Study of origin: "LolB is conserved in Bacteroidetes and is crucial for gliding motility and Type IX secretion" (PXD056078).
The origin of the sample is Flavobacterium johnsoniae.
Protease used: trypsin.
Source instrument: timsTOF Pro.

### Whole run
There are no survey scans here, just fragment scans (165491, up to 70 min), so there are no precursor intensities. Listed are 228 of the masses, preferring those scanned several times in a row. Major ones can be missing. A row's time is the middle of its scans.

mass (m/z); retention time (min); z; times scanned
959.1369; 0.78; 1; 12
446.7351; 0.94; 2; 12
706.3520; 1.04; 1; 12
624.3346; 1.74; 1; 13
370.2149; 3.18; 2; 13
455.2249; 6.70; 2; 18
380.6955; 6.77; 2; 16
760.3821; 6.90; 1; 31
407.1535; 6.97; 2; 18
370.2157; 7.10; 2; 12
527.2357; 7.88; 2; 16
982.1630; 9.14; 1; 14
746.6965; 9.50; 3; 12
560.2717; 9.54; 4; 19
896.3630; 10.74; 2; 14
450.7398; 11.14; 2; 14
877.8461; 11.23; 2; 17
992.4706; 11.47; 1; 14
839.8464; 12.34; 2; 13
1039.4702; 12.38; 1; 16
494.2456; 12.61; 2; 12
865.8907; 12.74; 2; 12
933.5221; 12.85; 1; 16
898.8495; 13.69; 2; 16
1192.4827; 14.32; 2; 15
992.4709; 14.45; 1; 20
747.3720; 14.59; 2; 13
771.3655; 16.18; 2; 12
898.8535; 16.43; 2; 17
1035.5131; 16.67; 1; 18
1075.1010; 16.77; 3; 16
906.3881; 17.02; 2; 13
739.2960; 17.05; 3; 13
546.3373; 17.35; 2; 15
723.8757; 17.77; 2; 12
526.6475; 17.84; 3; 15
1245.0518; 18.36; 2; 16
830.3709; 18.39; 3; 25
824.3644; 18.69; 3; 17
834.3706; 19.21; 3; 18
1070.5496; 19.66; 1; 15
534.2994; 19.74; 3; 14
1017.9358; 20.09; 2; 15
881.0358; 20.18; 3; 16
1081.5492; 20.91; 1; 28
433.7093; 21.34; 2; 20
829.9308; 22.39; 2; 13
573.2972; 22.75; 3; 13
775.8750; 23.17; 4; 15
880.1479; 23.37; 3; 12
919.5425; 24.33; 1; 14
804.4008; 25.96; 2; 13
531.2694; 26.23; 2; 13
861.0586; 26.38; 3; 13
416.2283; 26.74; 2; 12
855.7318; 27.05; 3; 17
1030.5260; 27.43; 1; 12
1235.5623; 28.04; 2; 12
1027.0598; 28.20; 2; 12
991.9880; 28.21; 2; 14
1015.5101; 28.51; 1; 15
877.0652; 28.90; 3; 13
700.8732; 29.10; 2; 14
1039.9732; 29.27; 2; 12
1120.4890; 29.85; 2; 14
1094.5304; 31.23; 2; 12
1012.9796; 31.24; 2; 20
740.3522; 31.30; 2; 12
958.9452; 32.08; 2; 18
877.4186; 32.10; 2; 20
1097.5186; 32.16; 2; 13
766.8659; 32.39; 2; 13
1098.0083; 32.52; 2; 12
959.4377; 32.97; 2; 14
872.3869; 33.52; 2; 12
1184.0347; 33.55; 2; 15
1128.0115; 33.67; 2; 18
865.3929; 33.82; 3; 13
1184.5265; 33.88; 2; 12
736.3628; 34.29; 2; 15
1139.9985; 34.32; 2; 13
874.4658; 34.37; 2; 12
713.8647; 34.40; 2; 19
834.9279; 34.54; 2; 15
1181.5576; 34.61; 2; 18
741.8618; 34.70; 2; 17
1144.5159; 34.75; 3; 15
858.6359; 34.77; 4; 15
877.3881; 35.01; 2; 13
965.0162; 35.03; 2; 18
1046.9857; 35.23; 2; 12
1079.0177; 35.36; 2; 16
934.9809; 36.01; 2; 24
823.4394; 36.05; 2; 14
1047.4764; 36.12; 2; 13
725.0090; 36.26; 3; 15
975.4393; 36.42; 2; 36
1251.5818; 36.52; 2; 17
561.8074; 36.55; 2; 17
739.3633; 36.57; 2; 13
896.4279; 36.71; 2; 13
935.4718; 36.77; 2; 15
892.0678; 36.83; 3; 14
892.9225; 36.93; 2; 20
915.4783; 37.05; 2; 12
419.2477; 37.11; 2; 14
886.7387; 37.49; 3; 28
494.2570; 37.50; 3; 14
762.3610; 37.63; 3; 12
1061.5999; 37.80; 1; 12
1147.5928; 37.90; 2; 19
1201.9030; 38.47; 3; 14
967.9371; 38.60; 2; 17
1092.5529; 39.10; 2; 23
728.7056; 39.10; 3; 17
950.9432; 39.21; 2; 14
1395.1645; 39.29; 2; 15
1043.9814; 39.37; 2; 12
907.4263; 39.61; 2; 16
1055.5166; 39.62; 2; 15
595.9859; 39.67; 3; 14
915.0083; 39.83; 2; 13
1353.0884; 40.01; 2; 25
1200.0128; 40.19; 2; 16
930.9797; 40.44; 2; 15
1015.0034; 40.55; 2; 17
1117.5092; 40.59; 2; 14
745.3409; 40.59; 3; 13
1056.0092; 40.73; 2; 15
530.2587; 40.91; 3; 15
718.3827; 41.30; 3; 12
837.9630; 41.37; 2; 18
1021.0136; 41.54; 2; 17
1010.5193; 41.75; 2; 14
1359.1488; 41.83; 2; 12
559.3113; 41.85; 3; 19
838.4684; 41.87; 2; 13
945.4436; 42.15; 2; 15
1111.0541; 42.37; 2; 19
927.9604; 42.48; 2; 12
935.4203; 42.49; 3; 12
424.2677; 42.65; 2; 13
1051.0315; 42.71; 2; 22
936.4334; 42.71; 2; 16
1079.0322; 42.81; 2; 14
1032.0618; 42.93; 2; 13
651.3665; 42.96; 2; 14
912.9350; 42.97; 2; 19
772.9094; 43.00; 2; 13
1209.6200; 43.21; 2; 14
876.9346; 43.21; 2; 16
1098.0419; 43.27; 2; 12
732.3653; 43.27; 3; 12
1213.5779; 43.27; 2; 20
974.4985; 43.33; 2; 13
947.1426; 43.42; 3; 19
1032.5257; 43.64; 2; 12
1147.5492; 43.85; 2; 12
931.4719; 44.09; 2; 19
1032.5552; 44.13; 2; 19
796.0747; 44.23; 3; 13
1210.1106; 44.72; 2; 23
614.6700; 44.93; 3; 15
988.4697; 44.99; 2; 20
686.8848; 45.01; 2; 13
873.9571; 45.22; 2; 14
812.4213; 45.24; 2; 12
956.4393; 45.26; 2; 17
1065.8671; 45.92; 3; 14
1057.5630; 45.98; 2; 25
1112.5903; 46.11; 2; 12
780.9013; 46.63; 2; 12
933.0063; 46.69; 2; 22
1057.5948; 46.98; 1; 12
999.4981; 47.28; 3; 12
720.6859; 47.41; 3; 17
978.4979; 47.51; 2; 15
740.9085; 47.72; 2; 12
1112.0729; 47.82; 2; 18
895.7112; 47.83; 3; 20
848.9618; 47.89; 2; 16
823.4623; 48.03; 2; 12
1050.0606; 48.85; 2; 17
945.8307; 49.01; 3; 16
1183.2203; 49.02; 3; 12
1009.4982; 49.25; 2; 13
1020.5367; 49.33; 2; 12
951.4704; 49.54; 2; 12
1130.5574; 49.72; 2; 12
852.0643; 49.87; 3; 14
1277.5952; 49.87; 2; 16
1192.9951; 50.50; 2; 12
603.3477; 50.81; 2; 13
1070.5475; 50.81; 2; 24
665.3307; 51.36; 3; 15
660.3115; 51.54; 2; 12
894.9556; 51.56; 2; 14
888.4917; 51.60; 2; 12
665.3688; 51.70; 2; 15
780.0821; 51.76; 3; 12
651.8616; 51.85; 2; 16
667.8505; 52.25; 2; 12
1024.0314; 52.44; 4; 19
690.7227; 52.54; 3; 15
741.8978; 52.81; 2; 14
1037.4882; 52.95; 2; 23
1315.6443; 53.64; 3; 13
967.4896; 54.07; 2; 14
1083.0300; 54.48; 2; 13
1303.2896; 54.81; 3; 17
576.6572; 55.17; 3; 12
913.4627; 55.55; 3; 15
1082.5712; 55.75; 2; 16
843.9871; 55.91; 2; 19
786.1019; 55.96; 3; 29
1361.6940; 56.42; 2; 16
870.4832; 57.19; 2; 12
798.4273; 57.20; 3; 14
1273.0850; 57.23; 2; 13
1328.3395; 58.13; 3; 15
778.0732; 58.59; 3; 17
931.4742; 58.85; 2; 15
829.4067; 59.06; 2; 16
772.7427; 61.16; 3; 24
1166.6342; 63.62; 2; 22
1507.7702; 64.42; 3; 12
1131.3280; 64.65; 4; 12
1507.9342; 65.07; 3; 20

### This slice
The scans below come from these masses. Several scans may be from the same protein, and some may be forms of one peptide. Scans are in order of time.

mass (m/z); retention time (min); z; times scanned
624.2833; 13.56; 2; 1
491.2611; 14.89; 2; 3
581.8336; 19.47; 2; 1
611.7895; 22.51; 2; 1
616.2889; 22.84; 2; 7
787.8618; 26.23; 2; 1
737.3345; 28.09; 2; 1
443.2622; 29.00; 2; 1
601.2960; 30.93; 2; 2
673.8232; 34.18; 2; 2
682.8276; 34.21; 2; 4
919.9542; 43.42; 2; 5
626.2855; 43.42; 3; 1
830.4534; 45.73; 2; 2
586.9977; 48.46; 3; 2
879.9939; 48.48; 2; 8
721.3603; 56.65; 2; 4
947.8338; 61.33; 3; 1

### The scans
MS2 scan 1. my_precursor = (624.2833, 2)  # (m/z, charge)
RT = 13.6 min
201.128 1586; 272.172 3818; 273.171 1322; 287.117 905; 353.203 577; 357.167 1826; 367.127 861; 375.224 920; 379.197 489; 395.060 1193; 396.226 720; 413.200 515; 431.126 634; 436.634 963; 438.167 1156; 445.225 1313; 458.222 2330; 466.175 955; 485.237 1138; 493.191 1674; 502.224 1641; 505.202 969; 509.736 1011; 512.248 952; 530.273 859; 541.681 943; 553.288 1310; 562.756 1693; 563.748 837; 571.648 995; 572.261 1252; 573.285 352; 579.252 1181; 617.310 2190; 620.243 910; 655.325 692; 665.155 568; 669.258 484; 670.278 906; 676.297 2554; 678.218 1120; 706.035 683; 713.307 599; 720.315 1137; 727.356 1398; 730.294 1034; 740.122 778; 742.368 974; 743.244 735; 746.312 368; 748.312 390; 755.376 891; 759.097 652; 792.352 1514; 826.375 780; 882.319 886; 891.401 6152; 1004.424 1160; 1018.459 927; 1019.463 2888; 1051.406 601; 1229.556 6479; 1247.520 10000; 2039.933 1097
Best hit: DLQTAM[Oxidation]QGDPR
Assignment confidence: secure
Protein: Starch-binding associating with outer membrane (SAMN05444388_101373, A0A1M5GES7)
Annotation:
- y2, 272.172
- b4, 458.222
- b6, 676.297
- y8, 891.401
- y9, 1019.463

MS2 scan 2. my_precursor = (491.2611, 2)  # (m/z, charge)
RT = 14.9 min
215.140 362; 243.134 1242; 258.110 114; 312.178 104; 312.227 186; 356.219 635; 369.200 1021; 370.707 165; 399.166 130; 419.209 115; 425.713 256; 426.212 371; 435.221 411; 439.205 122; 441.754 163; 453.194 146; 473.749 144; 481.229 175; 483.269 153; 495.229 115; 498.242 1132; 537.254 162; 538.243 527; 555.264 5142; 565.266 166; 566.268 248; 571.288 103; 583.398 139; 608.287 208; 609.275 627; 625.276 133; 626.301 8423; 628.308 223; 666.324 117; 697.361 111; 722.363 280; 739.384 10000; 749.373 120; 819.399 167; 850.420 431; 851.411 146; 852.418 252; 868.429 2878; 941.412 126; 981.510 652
Best hit: LELAGEGHR
Assignment confidence: secure
Protein: Starch-binding associating with outer membrane (SAMN05444388_101373, A0A1M5GES7)
Annotation:
- a2, 215.140
- b2, 243.134
- int AGE, 258.110
- y2, 312.178
- b3, 356.219
- y3, 369.200
- y8-H2O++, 425.713
- y4, 498.242
- y5-H2O, 537.254
- y5-NH3, 538.243
- y5, 555.264
- y6-H2O, 608.287
- y6-NH3, 609.275
- y6, 626.301
- y7-NH3, 722.363
- y7, 739.384
- y8-H2O, 850.420
- y8, 868.429
- prec, 981.510

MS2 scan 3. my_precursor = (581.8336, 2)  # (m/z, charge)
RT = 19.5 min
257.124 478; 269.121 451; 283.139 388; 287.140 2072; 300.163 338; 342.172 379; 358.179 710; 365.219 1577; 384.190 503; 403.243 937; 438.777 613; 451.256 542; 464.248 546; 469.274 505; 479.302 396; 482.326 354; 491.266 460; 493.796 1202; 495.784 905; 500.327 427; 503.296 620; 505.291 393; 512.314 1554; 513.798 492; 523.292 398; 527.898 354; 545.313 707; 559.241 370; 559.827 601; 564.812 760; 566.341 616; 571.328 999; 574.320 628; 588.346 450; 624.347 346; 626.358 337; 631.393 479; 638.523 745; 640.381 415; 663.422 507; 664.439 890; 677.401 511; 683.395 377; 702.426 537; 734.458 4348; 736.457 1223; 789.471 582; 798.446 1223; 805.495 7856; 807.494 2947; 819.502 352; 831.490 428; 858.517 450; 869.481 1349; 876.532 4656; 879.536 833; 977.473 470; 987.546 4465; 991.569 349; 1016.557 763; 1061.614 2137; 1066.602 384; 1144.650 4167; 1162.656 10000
Best hit: TGQAAAK[Carbamidomethyl]LAFK
Assignment confidence: favoured
Protein: Starch-binding associating with outer membrane (SAMN05444388_101373, A0A1M5GES7), if the peptide is right
Annotation:
- int GQA, 257.124
- b3-H2O, 269.121
- b3, 287.140
- y3, 365.219
- y5, 663.422
- y6, 734.458
- b8, 798.446
- y7, 805.495
- b9, 869.481
- y8, 876.532
- b10, 1016.557
- y10, 1061.614
- prec, 1162.656

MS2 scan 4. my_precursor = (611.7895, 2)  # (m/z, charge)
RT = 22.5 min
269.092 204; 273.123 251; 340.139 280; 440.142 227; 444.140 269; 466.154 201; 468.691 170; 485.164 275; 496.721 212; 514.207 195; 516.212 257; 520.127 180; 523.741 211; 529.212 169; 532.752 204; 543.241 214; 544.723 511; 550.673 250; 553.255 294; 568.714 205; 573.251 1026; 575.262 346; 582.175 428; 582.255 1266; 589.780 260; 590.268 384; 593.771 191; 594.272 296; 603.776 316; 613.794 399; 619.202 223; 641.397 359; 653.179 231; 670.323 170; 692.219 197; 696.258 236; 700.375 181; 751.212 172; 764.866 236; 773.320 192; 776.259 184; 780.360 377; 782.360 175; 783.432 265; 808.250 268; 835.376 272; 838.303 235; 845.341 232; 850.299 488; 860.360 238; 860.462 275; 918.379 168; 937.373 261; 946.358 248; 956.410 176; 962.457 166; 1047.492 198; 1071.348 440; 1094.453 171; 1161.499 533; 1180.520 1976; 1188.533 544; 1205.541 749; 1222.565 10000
Best hit: none found

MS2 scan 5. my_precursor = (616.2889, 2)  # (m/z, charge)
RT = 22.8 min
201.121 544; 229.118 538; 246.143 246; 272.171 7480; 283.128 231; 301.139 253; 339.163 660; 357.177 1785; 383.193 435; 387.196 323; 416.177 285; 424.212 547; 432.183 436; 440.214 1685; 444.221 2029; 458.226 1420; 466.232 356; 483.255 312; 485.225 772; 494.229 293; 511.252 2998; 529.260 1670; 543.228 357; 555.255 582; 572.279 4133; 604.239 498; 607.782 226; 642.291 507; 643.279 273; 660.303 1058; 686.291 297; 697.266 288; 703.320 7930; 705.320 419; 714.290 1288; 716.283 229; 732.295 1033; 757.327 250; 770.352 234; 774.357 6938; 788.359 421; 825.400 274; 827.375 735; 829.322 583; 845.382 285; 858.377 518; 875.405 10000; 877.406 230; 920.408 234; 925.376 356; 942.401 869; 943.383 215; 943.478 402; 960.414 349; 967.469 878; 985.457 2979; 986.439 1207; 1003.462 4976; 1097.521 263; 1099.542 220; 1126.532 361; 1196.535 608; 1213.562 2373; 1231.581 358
Relative to scan 1, the neutral mass is about 15.99 Da lighter. Shared peaks include that scan's b4 and y2. Shifted by that mass: scan 1's b6 to 660.303, y8 to 875.405, y9 to 1003.462.
Best hit: DLQTAMQGDPR
Assignment confidence: secure
Protein: Starch-binding associating with outer membrane (SAMN05444388_101373, A0A1M5GES7)
Annotation:
- a2, 201.121
- b2, 229.118
- y2, 272.171
- b3-H2O, 339.163
- b3, 357.177
- y3, 387.196
- b4-H2O, 440.214
- y4, 444.221
- b4, 458.226
- b5-H2O, 511.252
- b5, 529.260
- y5-NH3, 555.255
- y5, 572.279
- prec-NH3++, 607.782
- b6-H2O, 642.291
- b6-NH3, 643.279
- b6, 660.303
- y6-NH3, 686.291
- y6, 703.320
- y7-NH3, 757.327
- b7-H2O, 770.352
- y7, 774.357
- b7, 788.359
- b8-H2O, 827.375
- b8, 845.382
- y8-NH3, 858.377
- y8, 875.405
- b9-H2O, 942.401
- b9-NH3, 943.383
- b9, 960.414
- y9-H2O, 985.457
- y9-NH3, 986.439
- y9, 1003.462
- prec, 1231.581

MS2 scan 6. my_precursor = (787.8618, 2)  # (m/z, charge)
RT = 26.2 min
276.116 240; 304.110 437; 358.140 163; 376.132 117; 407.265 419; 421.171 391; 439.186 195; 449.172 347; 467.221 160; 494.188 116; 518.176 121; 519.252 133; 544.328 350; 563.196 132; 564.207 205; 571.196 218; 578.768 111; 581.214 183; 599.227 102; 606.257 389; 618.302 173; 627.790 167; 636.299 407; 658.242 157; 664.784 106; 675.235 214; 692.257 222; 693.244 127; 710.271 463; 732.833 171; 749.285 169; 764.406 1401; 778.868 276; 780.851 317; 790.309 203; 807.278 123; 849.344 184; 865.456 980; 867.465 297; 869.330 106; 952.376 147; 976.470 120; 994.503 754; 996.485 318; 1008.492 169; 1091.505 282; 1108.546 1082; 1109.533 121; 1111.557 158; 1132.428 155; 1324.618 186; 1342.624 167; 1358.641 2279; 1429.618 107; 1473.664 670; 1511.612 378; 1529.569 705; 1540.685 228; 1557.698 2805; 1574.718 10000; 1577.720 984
Best hit: TDSYNETGYHFIK
Assignment confidence: secure
Protein: Starch-binding associating with outer membrane (SAMN05444388_101373, A0A1M5GES7)
Annotation:
- a3, 276.116
- b3, 304.110
- y3, 407.265
- b4-H2O, 449.172
- int SYNE, 494.188
- y4, 544.328
- b5, 581.214
- y10-NH3++, 627.790
- y10++, 636.299
- b6-H2O, 692.257
- b6-NH3, 693.244
- b6, 710.271
- y6, 764.406
- prec-H2O++, 778.868
- y7, 865.456
- y8-H2O, 976.470
- y8, 994.503
- y9-NH3, 1091.505
- y9, 1108.546
- y11, 1358.641
- y12, 1473.664
- prec, 1574.718

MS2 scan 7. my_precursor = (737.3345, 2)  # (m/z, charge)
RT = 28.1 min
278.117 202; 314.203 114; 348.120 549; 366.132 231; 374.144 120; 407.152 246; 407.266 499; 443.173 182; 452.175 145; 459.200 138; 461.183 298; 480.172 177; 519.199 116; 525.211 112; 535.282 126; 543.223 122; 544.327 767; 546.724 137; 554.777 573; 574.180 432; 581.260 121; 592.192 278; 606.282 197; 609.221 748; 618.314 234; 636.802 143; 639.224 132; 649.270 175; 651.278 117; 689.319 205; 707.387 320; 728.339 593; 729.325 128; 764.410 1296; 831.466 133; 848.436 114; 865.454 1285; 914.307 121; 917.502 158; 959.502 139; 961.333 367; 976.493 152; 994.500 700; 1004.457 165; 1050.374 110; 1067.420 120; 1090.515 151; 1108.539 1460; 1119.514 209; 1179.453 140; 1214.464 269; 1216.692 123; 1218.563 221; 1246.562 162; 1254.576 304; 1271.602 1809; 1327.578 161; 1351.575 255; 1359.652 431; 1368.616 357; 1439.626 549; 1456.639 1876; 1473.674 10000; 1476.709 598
Against scan 6, the neutral mass is about 101.05 Da lighter. The peaks in common include that scan's y3, y4, y6, y7, y8 and y9. Shifted by that mass: scan 6's b6 to 609.221 (b5 here).
Best hit: DSYNETGYHFIK
Assignment confidence: secure
Protein: Starch-binding associating with outer membrane (SAMN05444388_101373, A0A1M5GES7)
Annotation:
- b3-H2O, 348.120
- b3, 366.132
- y3, 407.266
- a4, 452.175
- int TGYH, 459.200
- b4, 480.172
- b9-H2O++, 525.211
- y4, 544.327
- y9++, 554.777
- b5-NH3, 592.192
- b5, 609.221
- y5, 707.387
- prec-H2O++, 728.339
- y6, 764.410
- y7-NH3, 848.436
- y7, 865.454
- y8-H2O, 976.493
- y8, 994.500
- b9-NH3, 1050.374
- b9, 1067.420
- y9-H2O, 1090.515
- y9, 1108.539
- b10, 1214.464
- y10-NH3, 1254.576
- y10, 1271.602
- b11, 1327.578
- prec, 1473.674

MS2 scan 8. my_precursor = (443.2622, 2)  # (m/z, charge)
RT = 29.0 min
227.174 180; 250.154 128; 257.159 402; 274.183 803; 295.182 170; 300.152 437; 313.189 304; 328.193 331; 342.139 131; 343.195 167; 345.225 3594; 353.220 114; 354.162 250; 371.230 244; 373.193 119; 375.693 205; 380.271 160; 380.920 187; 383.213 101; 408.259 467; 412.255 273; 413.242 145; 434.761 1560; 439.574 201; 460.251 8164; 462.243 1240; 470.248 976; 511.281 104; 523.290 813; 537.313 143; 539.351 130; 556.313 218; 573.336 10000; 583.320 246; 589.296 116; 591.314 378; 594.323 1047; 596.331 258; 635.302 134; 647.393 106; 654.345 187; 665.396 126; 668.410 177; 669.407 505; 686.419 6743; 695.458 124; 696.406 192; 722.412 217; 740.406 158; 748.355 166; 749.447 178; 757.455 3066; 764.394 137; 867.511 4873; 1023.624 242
Best hit: QALLDAVR
Assignment confidence: secure
Protein: Starch-binding associating with outer membrane (SAMN05444388_101373, A0A1M5GES7)
Annotation:
- int LL, 227.174
- y2-NH3, 257.159
- y2, 274.183
- b3, 313.189
- y3-NH3, 328.193
- y3, 345.225
- b4-H2O, 408.259
- int ALLD, 413.242
- y4, 460.251
- b5-H2O, 523.290
- y5-NH3, 556.313
- y5, 573.336
- b6-H2O, 594.323
- y6-H2O, 668.410
- y6, 686.419
- y7, 757.455

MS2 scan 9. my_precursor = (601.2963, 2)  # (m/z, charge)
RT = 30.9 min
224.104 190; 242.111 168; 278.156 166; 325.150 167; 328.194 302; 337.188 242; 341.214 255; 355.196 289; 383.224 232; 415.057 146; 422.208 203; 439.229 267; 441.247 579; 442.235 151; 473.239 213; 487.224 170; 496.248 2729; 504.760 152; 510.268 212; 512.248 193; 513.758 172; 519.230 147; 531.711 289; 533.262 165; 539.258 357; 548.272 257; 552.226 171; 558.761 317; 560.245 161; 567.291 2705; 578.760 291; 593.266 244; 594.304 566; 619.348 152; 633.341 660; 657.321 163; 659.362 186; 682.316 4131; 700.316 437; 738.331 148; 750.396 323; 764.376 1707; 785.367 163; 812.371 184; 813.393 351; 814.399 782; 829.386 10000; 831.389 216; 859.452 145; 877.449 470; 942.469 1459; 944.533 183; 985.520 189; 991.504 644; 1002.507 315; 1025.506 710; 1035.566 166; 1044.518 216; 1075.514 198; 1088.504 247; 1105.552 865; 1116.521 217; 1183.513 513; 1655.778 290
Best hit: ASTIFDAGTYR
Assignment confidence: secure
Protein: Starch-binding associating with outer membrane (SAMN05444388_101373, A0A1M5GES7)
Annotation:
- b3-H2O, 242.111
- b4-H2O, 355.196
- y3-NH3, 422.208
- y3, 439.229
- y4, 496.248
- y5, 567.291
- y6, 682.316
- y7-NH3, 812.371
- y7, 829.386
- y8, 942.469
- y9-H2O, 1025.506

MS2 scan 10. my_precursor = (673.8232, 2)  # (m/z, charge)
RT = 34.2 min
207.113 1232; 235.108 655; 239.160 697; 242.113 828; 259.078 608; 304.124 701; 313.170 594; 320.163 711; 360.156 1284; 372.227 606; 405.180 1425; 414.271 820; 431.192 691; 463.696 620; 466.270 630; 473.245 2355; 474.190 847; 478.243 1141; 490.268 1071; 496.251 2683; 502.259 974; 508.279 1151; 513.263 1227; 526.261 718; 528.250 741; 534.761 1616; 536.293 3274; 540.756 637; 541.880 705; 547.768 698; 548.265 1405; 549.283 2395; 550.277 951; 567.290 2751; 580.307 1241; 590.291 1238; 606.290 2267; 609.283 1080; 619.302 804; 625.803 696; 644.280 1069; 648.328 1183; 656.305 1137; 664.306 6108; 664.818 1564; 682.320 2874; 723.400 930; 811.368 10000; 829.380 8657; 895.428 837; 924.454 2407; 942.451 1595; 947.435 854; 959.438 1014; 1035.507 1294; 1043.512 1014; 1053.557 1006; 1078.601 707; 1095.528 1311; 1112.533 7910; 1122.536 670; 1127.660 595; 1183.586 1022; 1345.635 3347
Best hit: YASTIFD[Dehydrated]AGTYR
Assignment confidence: uncertain
Alternatives: YAS[Dehydrated]TIFDAGTYR, uncertain
The doubt is over which residue is modified.
Protein: Starch-binding associating with outer membrane (SAMN05444388_101373, A0A1M5GES7), if the peptide is right
Annotation (best match):
- a2, 207.113
- b2, 235.108
- b3-H2O, 304.124
- b4-H2O, 405.180
- y4-H2O, 478.243
- y4, 496.251
- y9++, 513.263
- y10-H2O++, 547.768
- y10-NH3++, 548.265
- y5-H2O, 549.283
- y5, 567.290
- y6, 664.306
- prec-H2O++, 664.818
- y7, 811.368
- y8, 924.454
- y10-NH3, 1095.528
- y10, 1112.533
- y11, 1183.586

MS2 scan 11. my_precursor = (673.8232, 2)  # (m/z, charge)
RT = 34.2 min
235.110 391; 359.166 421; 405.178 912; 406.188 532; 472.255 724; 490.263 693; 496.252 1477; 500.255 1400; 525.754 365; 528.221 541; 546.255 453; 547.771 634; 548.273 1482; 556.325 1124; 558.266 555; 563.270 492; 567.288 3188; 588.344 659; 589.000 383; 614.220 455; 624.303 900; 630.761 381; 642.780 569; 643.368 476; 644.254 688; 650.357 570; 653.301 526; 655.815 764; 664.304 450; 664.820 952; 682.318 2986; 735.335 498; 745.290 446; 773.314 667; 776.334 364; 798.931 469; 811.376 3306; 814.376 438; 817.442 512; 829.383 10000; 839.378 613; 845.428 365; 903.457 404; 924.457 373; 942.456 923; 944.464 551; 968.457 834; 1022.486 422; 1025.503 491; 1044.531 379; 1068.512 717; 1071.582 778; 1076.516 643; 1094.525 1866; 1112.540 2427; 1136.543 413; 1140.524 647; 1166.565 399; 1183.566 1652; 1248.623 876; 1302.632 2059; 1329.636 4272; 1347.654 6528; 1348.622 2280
Against scan 9, the neutral mass is about 145.05 Da heavier. Shared peaks include that scan's y4, y5, y6, y7 and y8.
Best hit: YAST[Dehydrated]IFDAGTYR
Assignment confidence: probable
Alternatives: YAS[Dehydrated]TIFDAGTYR, outside chance
The doubt is over which residue is modified.
Protein: Starch-binding associating with outer membrane (SAMN05444388_101373, A0A1M5GES7)
Annotation (best match):
- b2, 235.110
- b4, 405.178
- y7-H2O++, 406.188
- y4, 496.252
- b5-H2O, 500.255
- y10-H2O++, 547.771
- y5, 567.288
- y6-H2O, 664.304
- prec-H2O++, 664.820
- y6, 682.318
- y7-H2O, 811.376
- y7, 829.383
- y8-H2O, 924.457
- y8, 942.456
- y9, 1025.503
- y10-H2O, 1094.525
- y10, 1112.540
- y11-NH3, 1166.565
- y11, 1183.566

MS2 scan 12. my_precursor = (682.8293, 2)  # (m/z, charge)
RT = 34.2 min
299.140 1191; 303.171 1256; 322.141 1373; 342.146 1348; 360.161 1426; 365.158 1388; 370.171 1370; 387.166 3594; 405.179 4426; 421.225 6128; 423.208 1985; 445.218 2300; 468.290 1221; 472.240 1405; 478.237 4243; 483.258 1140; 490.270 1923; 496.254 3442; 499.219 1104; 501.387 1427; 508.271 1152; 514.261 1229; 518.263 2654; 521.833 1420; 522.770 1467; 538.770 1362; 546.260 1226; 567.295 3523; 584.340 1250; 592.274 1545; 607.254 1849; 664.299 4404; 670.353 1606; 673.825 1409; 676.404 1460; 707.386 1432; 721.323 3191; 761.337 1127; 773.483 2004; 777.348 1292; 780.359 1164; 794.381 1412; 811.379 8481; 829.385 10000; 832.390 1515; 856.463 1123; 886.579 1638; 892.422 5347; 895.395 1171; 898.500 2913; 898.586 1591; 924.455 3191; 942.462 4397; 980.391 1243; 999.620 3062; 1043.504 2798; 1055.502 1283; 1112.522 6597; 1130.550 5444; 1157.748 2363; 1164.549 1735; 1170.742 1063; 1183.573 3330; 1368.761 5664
Relative to scan 11, the neutral mass is about 18.01 Da heavier. Shared peaks include scan 11's y4, y5, y7 and y8. Shifted by that mass: scan 11's y9 to 1043.504, y10 to 1130.550.
Best hit: YASTIFDAGTYR
Assignment confidence: secure
Protein: Starch-binding associating with outer membrane (SAMN05444388_101373, A0A1M5GES7)
Annotation:
- b3, 322.141
- b4-H2O, 405.179
- y3-H2O, 421.225
- y4-H2O, 478.237
- y4, 496.254
- b5-H2O, 518.263
- y5, 567.295
- y6-H2O, 664.299
- prec-H2O++, 673.825
- b7-H2O, 780.359
- y7-H2O, 811.379
- y7, 829.385
- y8-H2O, 924.455
- y8, 942.462
- y9, 1043.504
- y10-H2O, 1112.522
- y10, 1130.550
- y11-H2O, 1183.573

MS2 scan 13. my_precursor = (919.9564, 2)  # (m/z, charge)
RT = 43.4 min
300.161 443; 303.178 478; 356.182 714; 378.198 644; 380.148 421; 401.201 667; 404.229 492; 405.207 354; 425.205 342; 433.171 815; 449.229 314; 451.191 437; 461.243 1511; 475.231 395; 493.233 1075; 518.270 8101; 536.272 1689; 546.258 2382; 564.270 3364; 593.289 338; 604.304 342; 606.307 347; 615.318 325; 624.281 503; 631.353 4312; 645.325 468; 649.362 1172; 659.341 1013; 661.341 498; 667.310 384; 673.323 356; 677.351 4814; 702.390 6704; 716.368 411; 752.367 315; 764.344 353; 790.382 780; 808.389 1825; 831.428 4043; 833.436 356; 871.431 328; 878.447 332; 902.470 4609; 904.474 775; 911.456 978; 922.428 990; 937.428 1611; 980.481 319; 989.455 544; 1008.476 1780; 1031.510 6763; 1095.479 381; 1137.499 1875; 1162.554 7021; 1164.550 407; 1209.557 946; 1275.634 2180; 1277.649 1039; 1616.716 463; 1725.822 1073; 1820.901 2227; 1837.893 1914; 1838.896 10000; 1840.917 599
Best hit: LADTYLMEAEALGGTGAR
Assignment confidence: secure
Protein: Starch-binding associating with outer membrane (SAMN05444388_101373, A0A1M5GES7)
Annotation:
- b3, 300.161
- y3, 303.178
- int DTY, 380.148
- b4, 401.201
- y4, 404.229
- y5, 461.243
- int DTYL, 493.233
- y6, 518.270
- a5, 536.272
- b5-H2O, 546.258
- b5, 564.270
- y7, 631.353
- b6-H2O, 659.341
- b6, 677.351
- y8, 702.390
- b7-H2O, 790.382
- b7, 808.389
- y9, 831.428
- y10, 902.470
- prec-NH3++, 911.456
- b8, 937.428
- a9, 980.481
- b9, 1008.476
- y11, 1031.510
- b10, 1137.499
- y12, 1162.554
- y13, 1275.634
- y17, 1725.822
- prec, 1838.896

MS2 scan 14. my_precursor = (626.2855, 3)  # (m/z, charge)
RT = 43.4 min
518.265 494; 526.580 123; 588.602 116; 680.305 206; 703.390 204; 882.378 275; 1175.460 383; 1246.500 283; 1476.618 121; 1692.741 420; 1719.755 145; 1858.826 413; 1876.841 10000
Best hit: LADTYLMEAEALGGTGAR, carrying a calcium ion in place of two protons (+37.947 Da) at an undetermined site
Assignment confidence: uncertain
Protein: Starch-binding associating with outer membrane (SAMN05444388_101373, A0A1M5GES7), if the peptide is right
Annotation:
- y6, 518.265
- y17++, 882.378
- b10, 1175.460
- b11, 1246.500
- y14, 1476.618
- y16, 1692.741
- prec, 1876.841

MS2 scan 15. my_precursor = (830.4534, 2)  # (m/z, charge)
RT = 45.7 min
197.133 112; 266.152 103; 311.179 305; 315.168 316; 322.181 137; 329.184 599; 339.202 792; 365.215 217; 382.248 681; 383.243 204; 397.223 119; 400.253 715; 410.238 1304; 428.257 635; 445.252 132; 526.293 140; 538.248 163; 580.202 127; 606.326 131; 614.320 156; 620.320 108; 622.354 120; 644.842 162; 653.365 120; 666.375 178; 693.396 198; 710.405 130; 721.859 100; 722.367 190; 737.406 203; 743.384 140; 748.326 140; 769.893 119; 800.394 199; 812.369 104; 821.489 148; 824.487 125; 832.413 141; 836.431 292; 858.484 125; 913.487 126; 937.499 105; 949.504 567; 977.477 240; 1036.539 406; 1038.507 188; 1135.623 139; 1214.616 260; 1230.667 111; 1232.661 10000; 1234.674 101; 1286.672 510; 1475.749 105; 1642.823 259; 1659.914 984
Best hit: GLASVPVSLNAIYAER
Assignment confidence: probable
Protein: Starch-binding associating with outer membrane (SAMN05444388_101373, A0A1M5GES7)
Annotation:
- b4-H2O, 311.179
- int SLN, 315.168
- b4, 329.184
- b5-H2O, 410.238
- b5, 428.257
- y12++, 666.375
- b8-H2O, 693.396
- b9, 824.487
- y7, 836.431
- y8, 949.504
- y9, 1036.539
- y10, 1135.623
- y11, 1232.661
- prec, 1659.914

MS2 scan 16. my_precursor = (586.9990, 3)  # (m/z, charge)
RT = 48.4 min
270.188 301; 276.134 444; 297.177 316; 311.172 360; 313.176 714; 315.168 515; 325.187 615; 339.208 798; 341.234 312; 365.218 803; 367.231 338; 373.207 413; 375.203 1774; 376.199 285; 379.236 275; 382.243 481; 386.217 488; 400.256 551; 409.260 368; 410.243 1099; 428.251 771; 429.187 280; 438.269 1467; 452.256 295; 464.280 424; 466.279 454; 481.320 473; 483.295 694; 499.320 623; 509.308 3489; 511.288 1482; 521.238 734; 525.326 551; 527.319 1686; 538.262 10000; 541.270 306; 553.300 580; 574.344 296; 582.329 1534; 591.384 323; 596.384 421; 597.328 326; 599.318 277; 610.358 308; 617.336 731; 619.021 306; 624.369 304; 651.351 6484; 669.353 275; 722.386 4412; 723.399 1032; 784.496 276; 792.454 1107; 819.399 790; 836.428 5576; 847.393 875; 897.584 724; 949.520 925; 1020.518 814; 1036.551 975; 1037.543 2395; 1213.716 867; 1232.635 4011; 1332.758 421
Relative to scan 15, the neutral mass is about 99.08 Da heavier. The peaks in common include scan 15's y7, y8 and y9.
Best hit: VGLASVPVSLNAIYAER
Assignment confidence: secure
Protein: Starch-binding associating with outer membrane (SAMN05444388_101373, A0A1M5GES7)
Annotation:
- int SLN, 315.168
- y3, 375.203
- a5, 400.256
- b5-H2O, 410.243
- b5, 428.251
- b6-H2O, 509.308
- int PVSLN, 511.288
- y4-NH3, 521.238
- b6, 527.319
- y4, 538.262
- int PVSLNA, 582.329
- b7, 624.369
- y5, 651.351
- y6, 722.386
- b9-H2O, 792.454
- y7-NH3, 819.399
- y7, 836.428
- y8, 949.520
- y9, 1036.551

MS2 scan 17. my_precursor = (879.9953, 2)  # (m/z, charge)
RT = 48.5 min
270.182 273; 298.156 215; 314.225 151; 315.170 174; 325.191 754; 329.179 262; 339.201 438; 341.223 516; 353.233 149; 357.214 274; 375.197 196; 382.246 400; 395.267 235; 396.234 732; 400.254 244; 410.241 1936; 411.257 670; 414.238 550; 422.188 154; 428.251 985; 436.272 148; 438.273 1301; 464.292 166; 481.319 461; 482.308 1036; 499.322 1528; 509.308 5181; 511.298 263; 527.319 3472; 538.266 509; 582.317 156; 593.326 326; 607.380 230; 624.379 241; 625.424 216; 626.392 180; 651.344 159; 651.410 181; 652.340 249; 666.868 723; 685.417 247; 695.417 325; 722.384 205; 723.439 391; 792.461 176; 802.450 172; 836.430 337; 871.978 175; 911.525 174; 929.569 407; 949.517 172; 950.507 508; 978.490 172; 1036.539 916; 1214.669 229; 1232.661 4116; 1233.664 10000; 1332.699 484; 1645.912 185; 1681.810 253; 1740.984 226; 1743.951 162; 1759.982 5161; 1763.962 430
Same neutral mass as scan 16, at another charge and at about the same time. The peaks in common include that scan's b7, y3, y4, y5, y6, y7, y8 and y9.
Best hit: VGLASVPVSLNAIYAER
Assignment confidence: secure
Protein: Starch-binding associating with outer membrane (SAMN05444388_101373, A0A1M5GES7)
Annotation:
- b3, 270.182
- b4, 341.223
- y3, 375.197
- a5, 400.254
- b5-H2O, 410.241
- int VSLN, 414.238
- b5, 428.251
- a6, 499.322
- b6-H2O, 509.308
- b6, 527.319
- y4, 538.266
- b7, 624.379
- y5, 651.344
- y6, 722.384
- b8, 723.439
- b9-H2O, 792.461
- y7, 836.430
- y8, 949.517
- y9, 1036.539
- y11-H2O, 1214.669
- y11, 1232.661

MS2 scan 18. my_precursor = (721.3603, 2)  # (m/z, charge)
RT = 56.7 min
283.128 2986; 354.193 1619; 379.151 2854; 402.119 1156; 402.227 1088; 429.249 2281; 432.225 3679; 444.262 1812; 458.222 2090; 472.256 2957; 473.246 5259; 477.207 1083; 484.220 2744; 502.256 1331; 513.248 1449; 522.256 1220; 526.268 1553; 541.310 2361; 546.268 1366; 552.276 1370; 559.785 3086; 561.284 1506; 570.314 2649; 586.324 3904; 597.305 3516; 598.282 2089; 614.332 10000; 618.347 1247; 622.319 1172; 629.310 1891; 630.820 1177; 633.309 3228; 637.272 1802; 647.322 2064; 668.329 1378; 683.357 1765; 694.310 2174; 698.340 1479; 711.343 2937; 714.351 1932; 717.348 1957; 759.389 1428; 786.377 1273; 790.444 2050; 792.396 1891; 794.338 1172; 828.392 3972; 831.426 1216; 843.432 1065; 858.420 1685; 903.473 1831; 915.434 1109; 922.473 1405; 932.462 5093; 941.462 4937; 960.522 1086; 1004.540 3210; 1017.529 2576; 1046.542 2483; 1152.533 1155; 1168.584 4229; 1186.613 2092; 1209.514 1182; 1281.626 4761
Best hit: AANPFLNFGINTY
Assignment confidence: probable
Protein: Starch-binding associating with outer membrane (SAMN05444388_101373, A0A1M5GES7)
Annotation:
- y2, 283.128
- int LNFG, 432.225
- int NPFL, 472.256
- b5-NH3, 484.220
- b6-NH3, 597.305
- b6, 614.332
- b7-NH3, 711.343
- y6, 714.351
- y7, 828.392
- b8-NH3, 858.420
- b9-NH3, 915.434
- b9, 932.462
- y8, 941.462
- y10-NH3, 1168.584
- y11-H2O, 1281.626

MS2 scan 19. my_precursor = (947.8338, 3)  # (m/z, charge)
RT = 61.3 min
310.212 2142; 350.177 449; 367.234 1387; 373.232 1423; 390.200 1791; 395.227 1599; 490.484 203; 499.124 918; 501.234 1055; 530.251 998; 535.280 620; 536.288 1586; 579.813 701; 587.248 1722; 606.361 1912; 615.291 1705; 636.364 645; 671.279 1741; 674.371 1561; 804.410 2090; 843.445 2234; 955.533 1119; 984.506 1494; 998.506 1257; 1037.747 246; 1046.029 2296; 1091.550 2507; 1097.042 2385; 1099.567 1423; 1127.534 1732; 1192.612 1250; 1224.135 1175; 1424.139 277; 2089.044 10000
Best hit: no reliable match

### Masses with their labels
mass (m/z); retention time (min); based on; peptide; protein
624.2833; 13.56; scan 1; DLQTAM[Oxidation]QGDPR; Starch-binding associating with outer membrane (A0A1M5GES7)
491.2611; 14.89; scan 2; LELAGEGHR; Starch-binding associating with outer membrane (A0A1M5GES7)
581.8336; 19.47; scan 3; TGQAAAK[Carbamidomethyl]LAFK (uncertain); Starch-binding associating with outer membrane (A0A1M5GES7), if the peptide is right
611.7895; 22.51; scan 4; no label; -
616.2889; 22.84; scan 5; DLQTAMQGDPR; Starch-binding associating with outer membrane (A0A1M5GES7)
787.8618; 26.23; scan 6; TDSYNETGYHFIK; Starch-binding associating with outer membrane (A0A1M5GES7)
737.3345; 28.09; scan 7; DSYNETGYHFIK; Starch-binding associating with outer membrane (A0A1M5GES7)
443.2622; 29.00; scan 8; QALLDAVR; Starch-binding associating with outer membrane (A0A1M5GES7)
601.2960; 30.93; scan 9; ASTIFDAGTYR; Starch-binding associating with outer membrane (A0A1M5GES7)
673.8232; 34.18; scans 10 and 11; YAST[Dehydrated]IFDAGTYR (site uncertain); Starch-binding associating with outer membrane (A0A1M5GES7)
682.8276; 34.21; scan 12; YASTIFDAGTYR; Starch-binding associating with outer membrane (A0A1M5GES7)
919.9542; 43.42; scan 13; LADTYLMEAEALGGTGAR; Starch-binding associating with outer membrane (A0A1M5GES7)
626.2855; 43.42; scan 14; LADTYLMEAEALGGTGAR plus a calcium ion in place of two protons (+37.947 Da), site not determined (only a guess); Starch-binding associating with outer membrane (A0A1M5GES7), if the peptide is right
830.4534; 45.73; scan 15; GLASVPVSLNAIYAER; Starch-binding associating with outer membrane (A0A1M5GES7)
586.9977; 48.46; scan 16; VGLASVPVSLNAIYAER; Starch-binding associating with outer membrane (A0A1M5GES7)
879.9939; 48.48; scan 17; VGLASVPVSLNAIYAER; Starch-binding associating with outer membrane (A0A1M5GES7)
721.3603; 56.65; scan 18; AANPFLNFGINTY; Starch-binding associating with outer membrane (A0A1M5GES7)
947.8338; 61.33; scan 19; no label; -

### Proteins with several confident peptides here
- Scans 1, 2, 5, 6, 7, 8, 9, 11, 12, 13, 15, 16, 17 and 18: 11 peptides of Starch-binding associating with outer membrane (SAMN05444388_101373, A0A1M5GES7). These scans cover residues 337-359, 373-385, 395-407, 411-428, 430-437, 440-456 and 458-466 of its 511 residues. Scans 3, 10 and 14 may belong here too.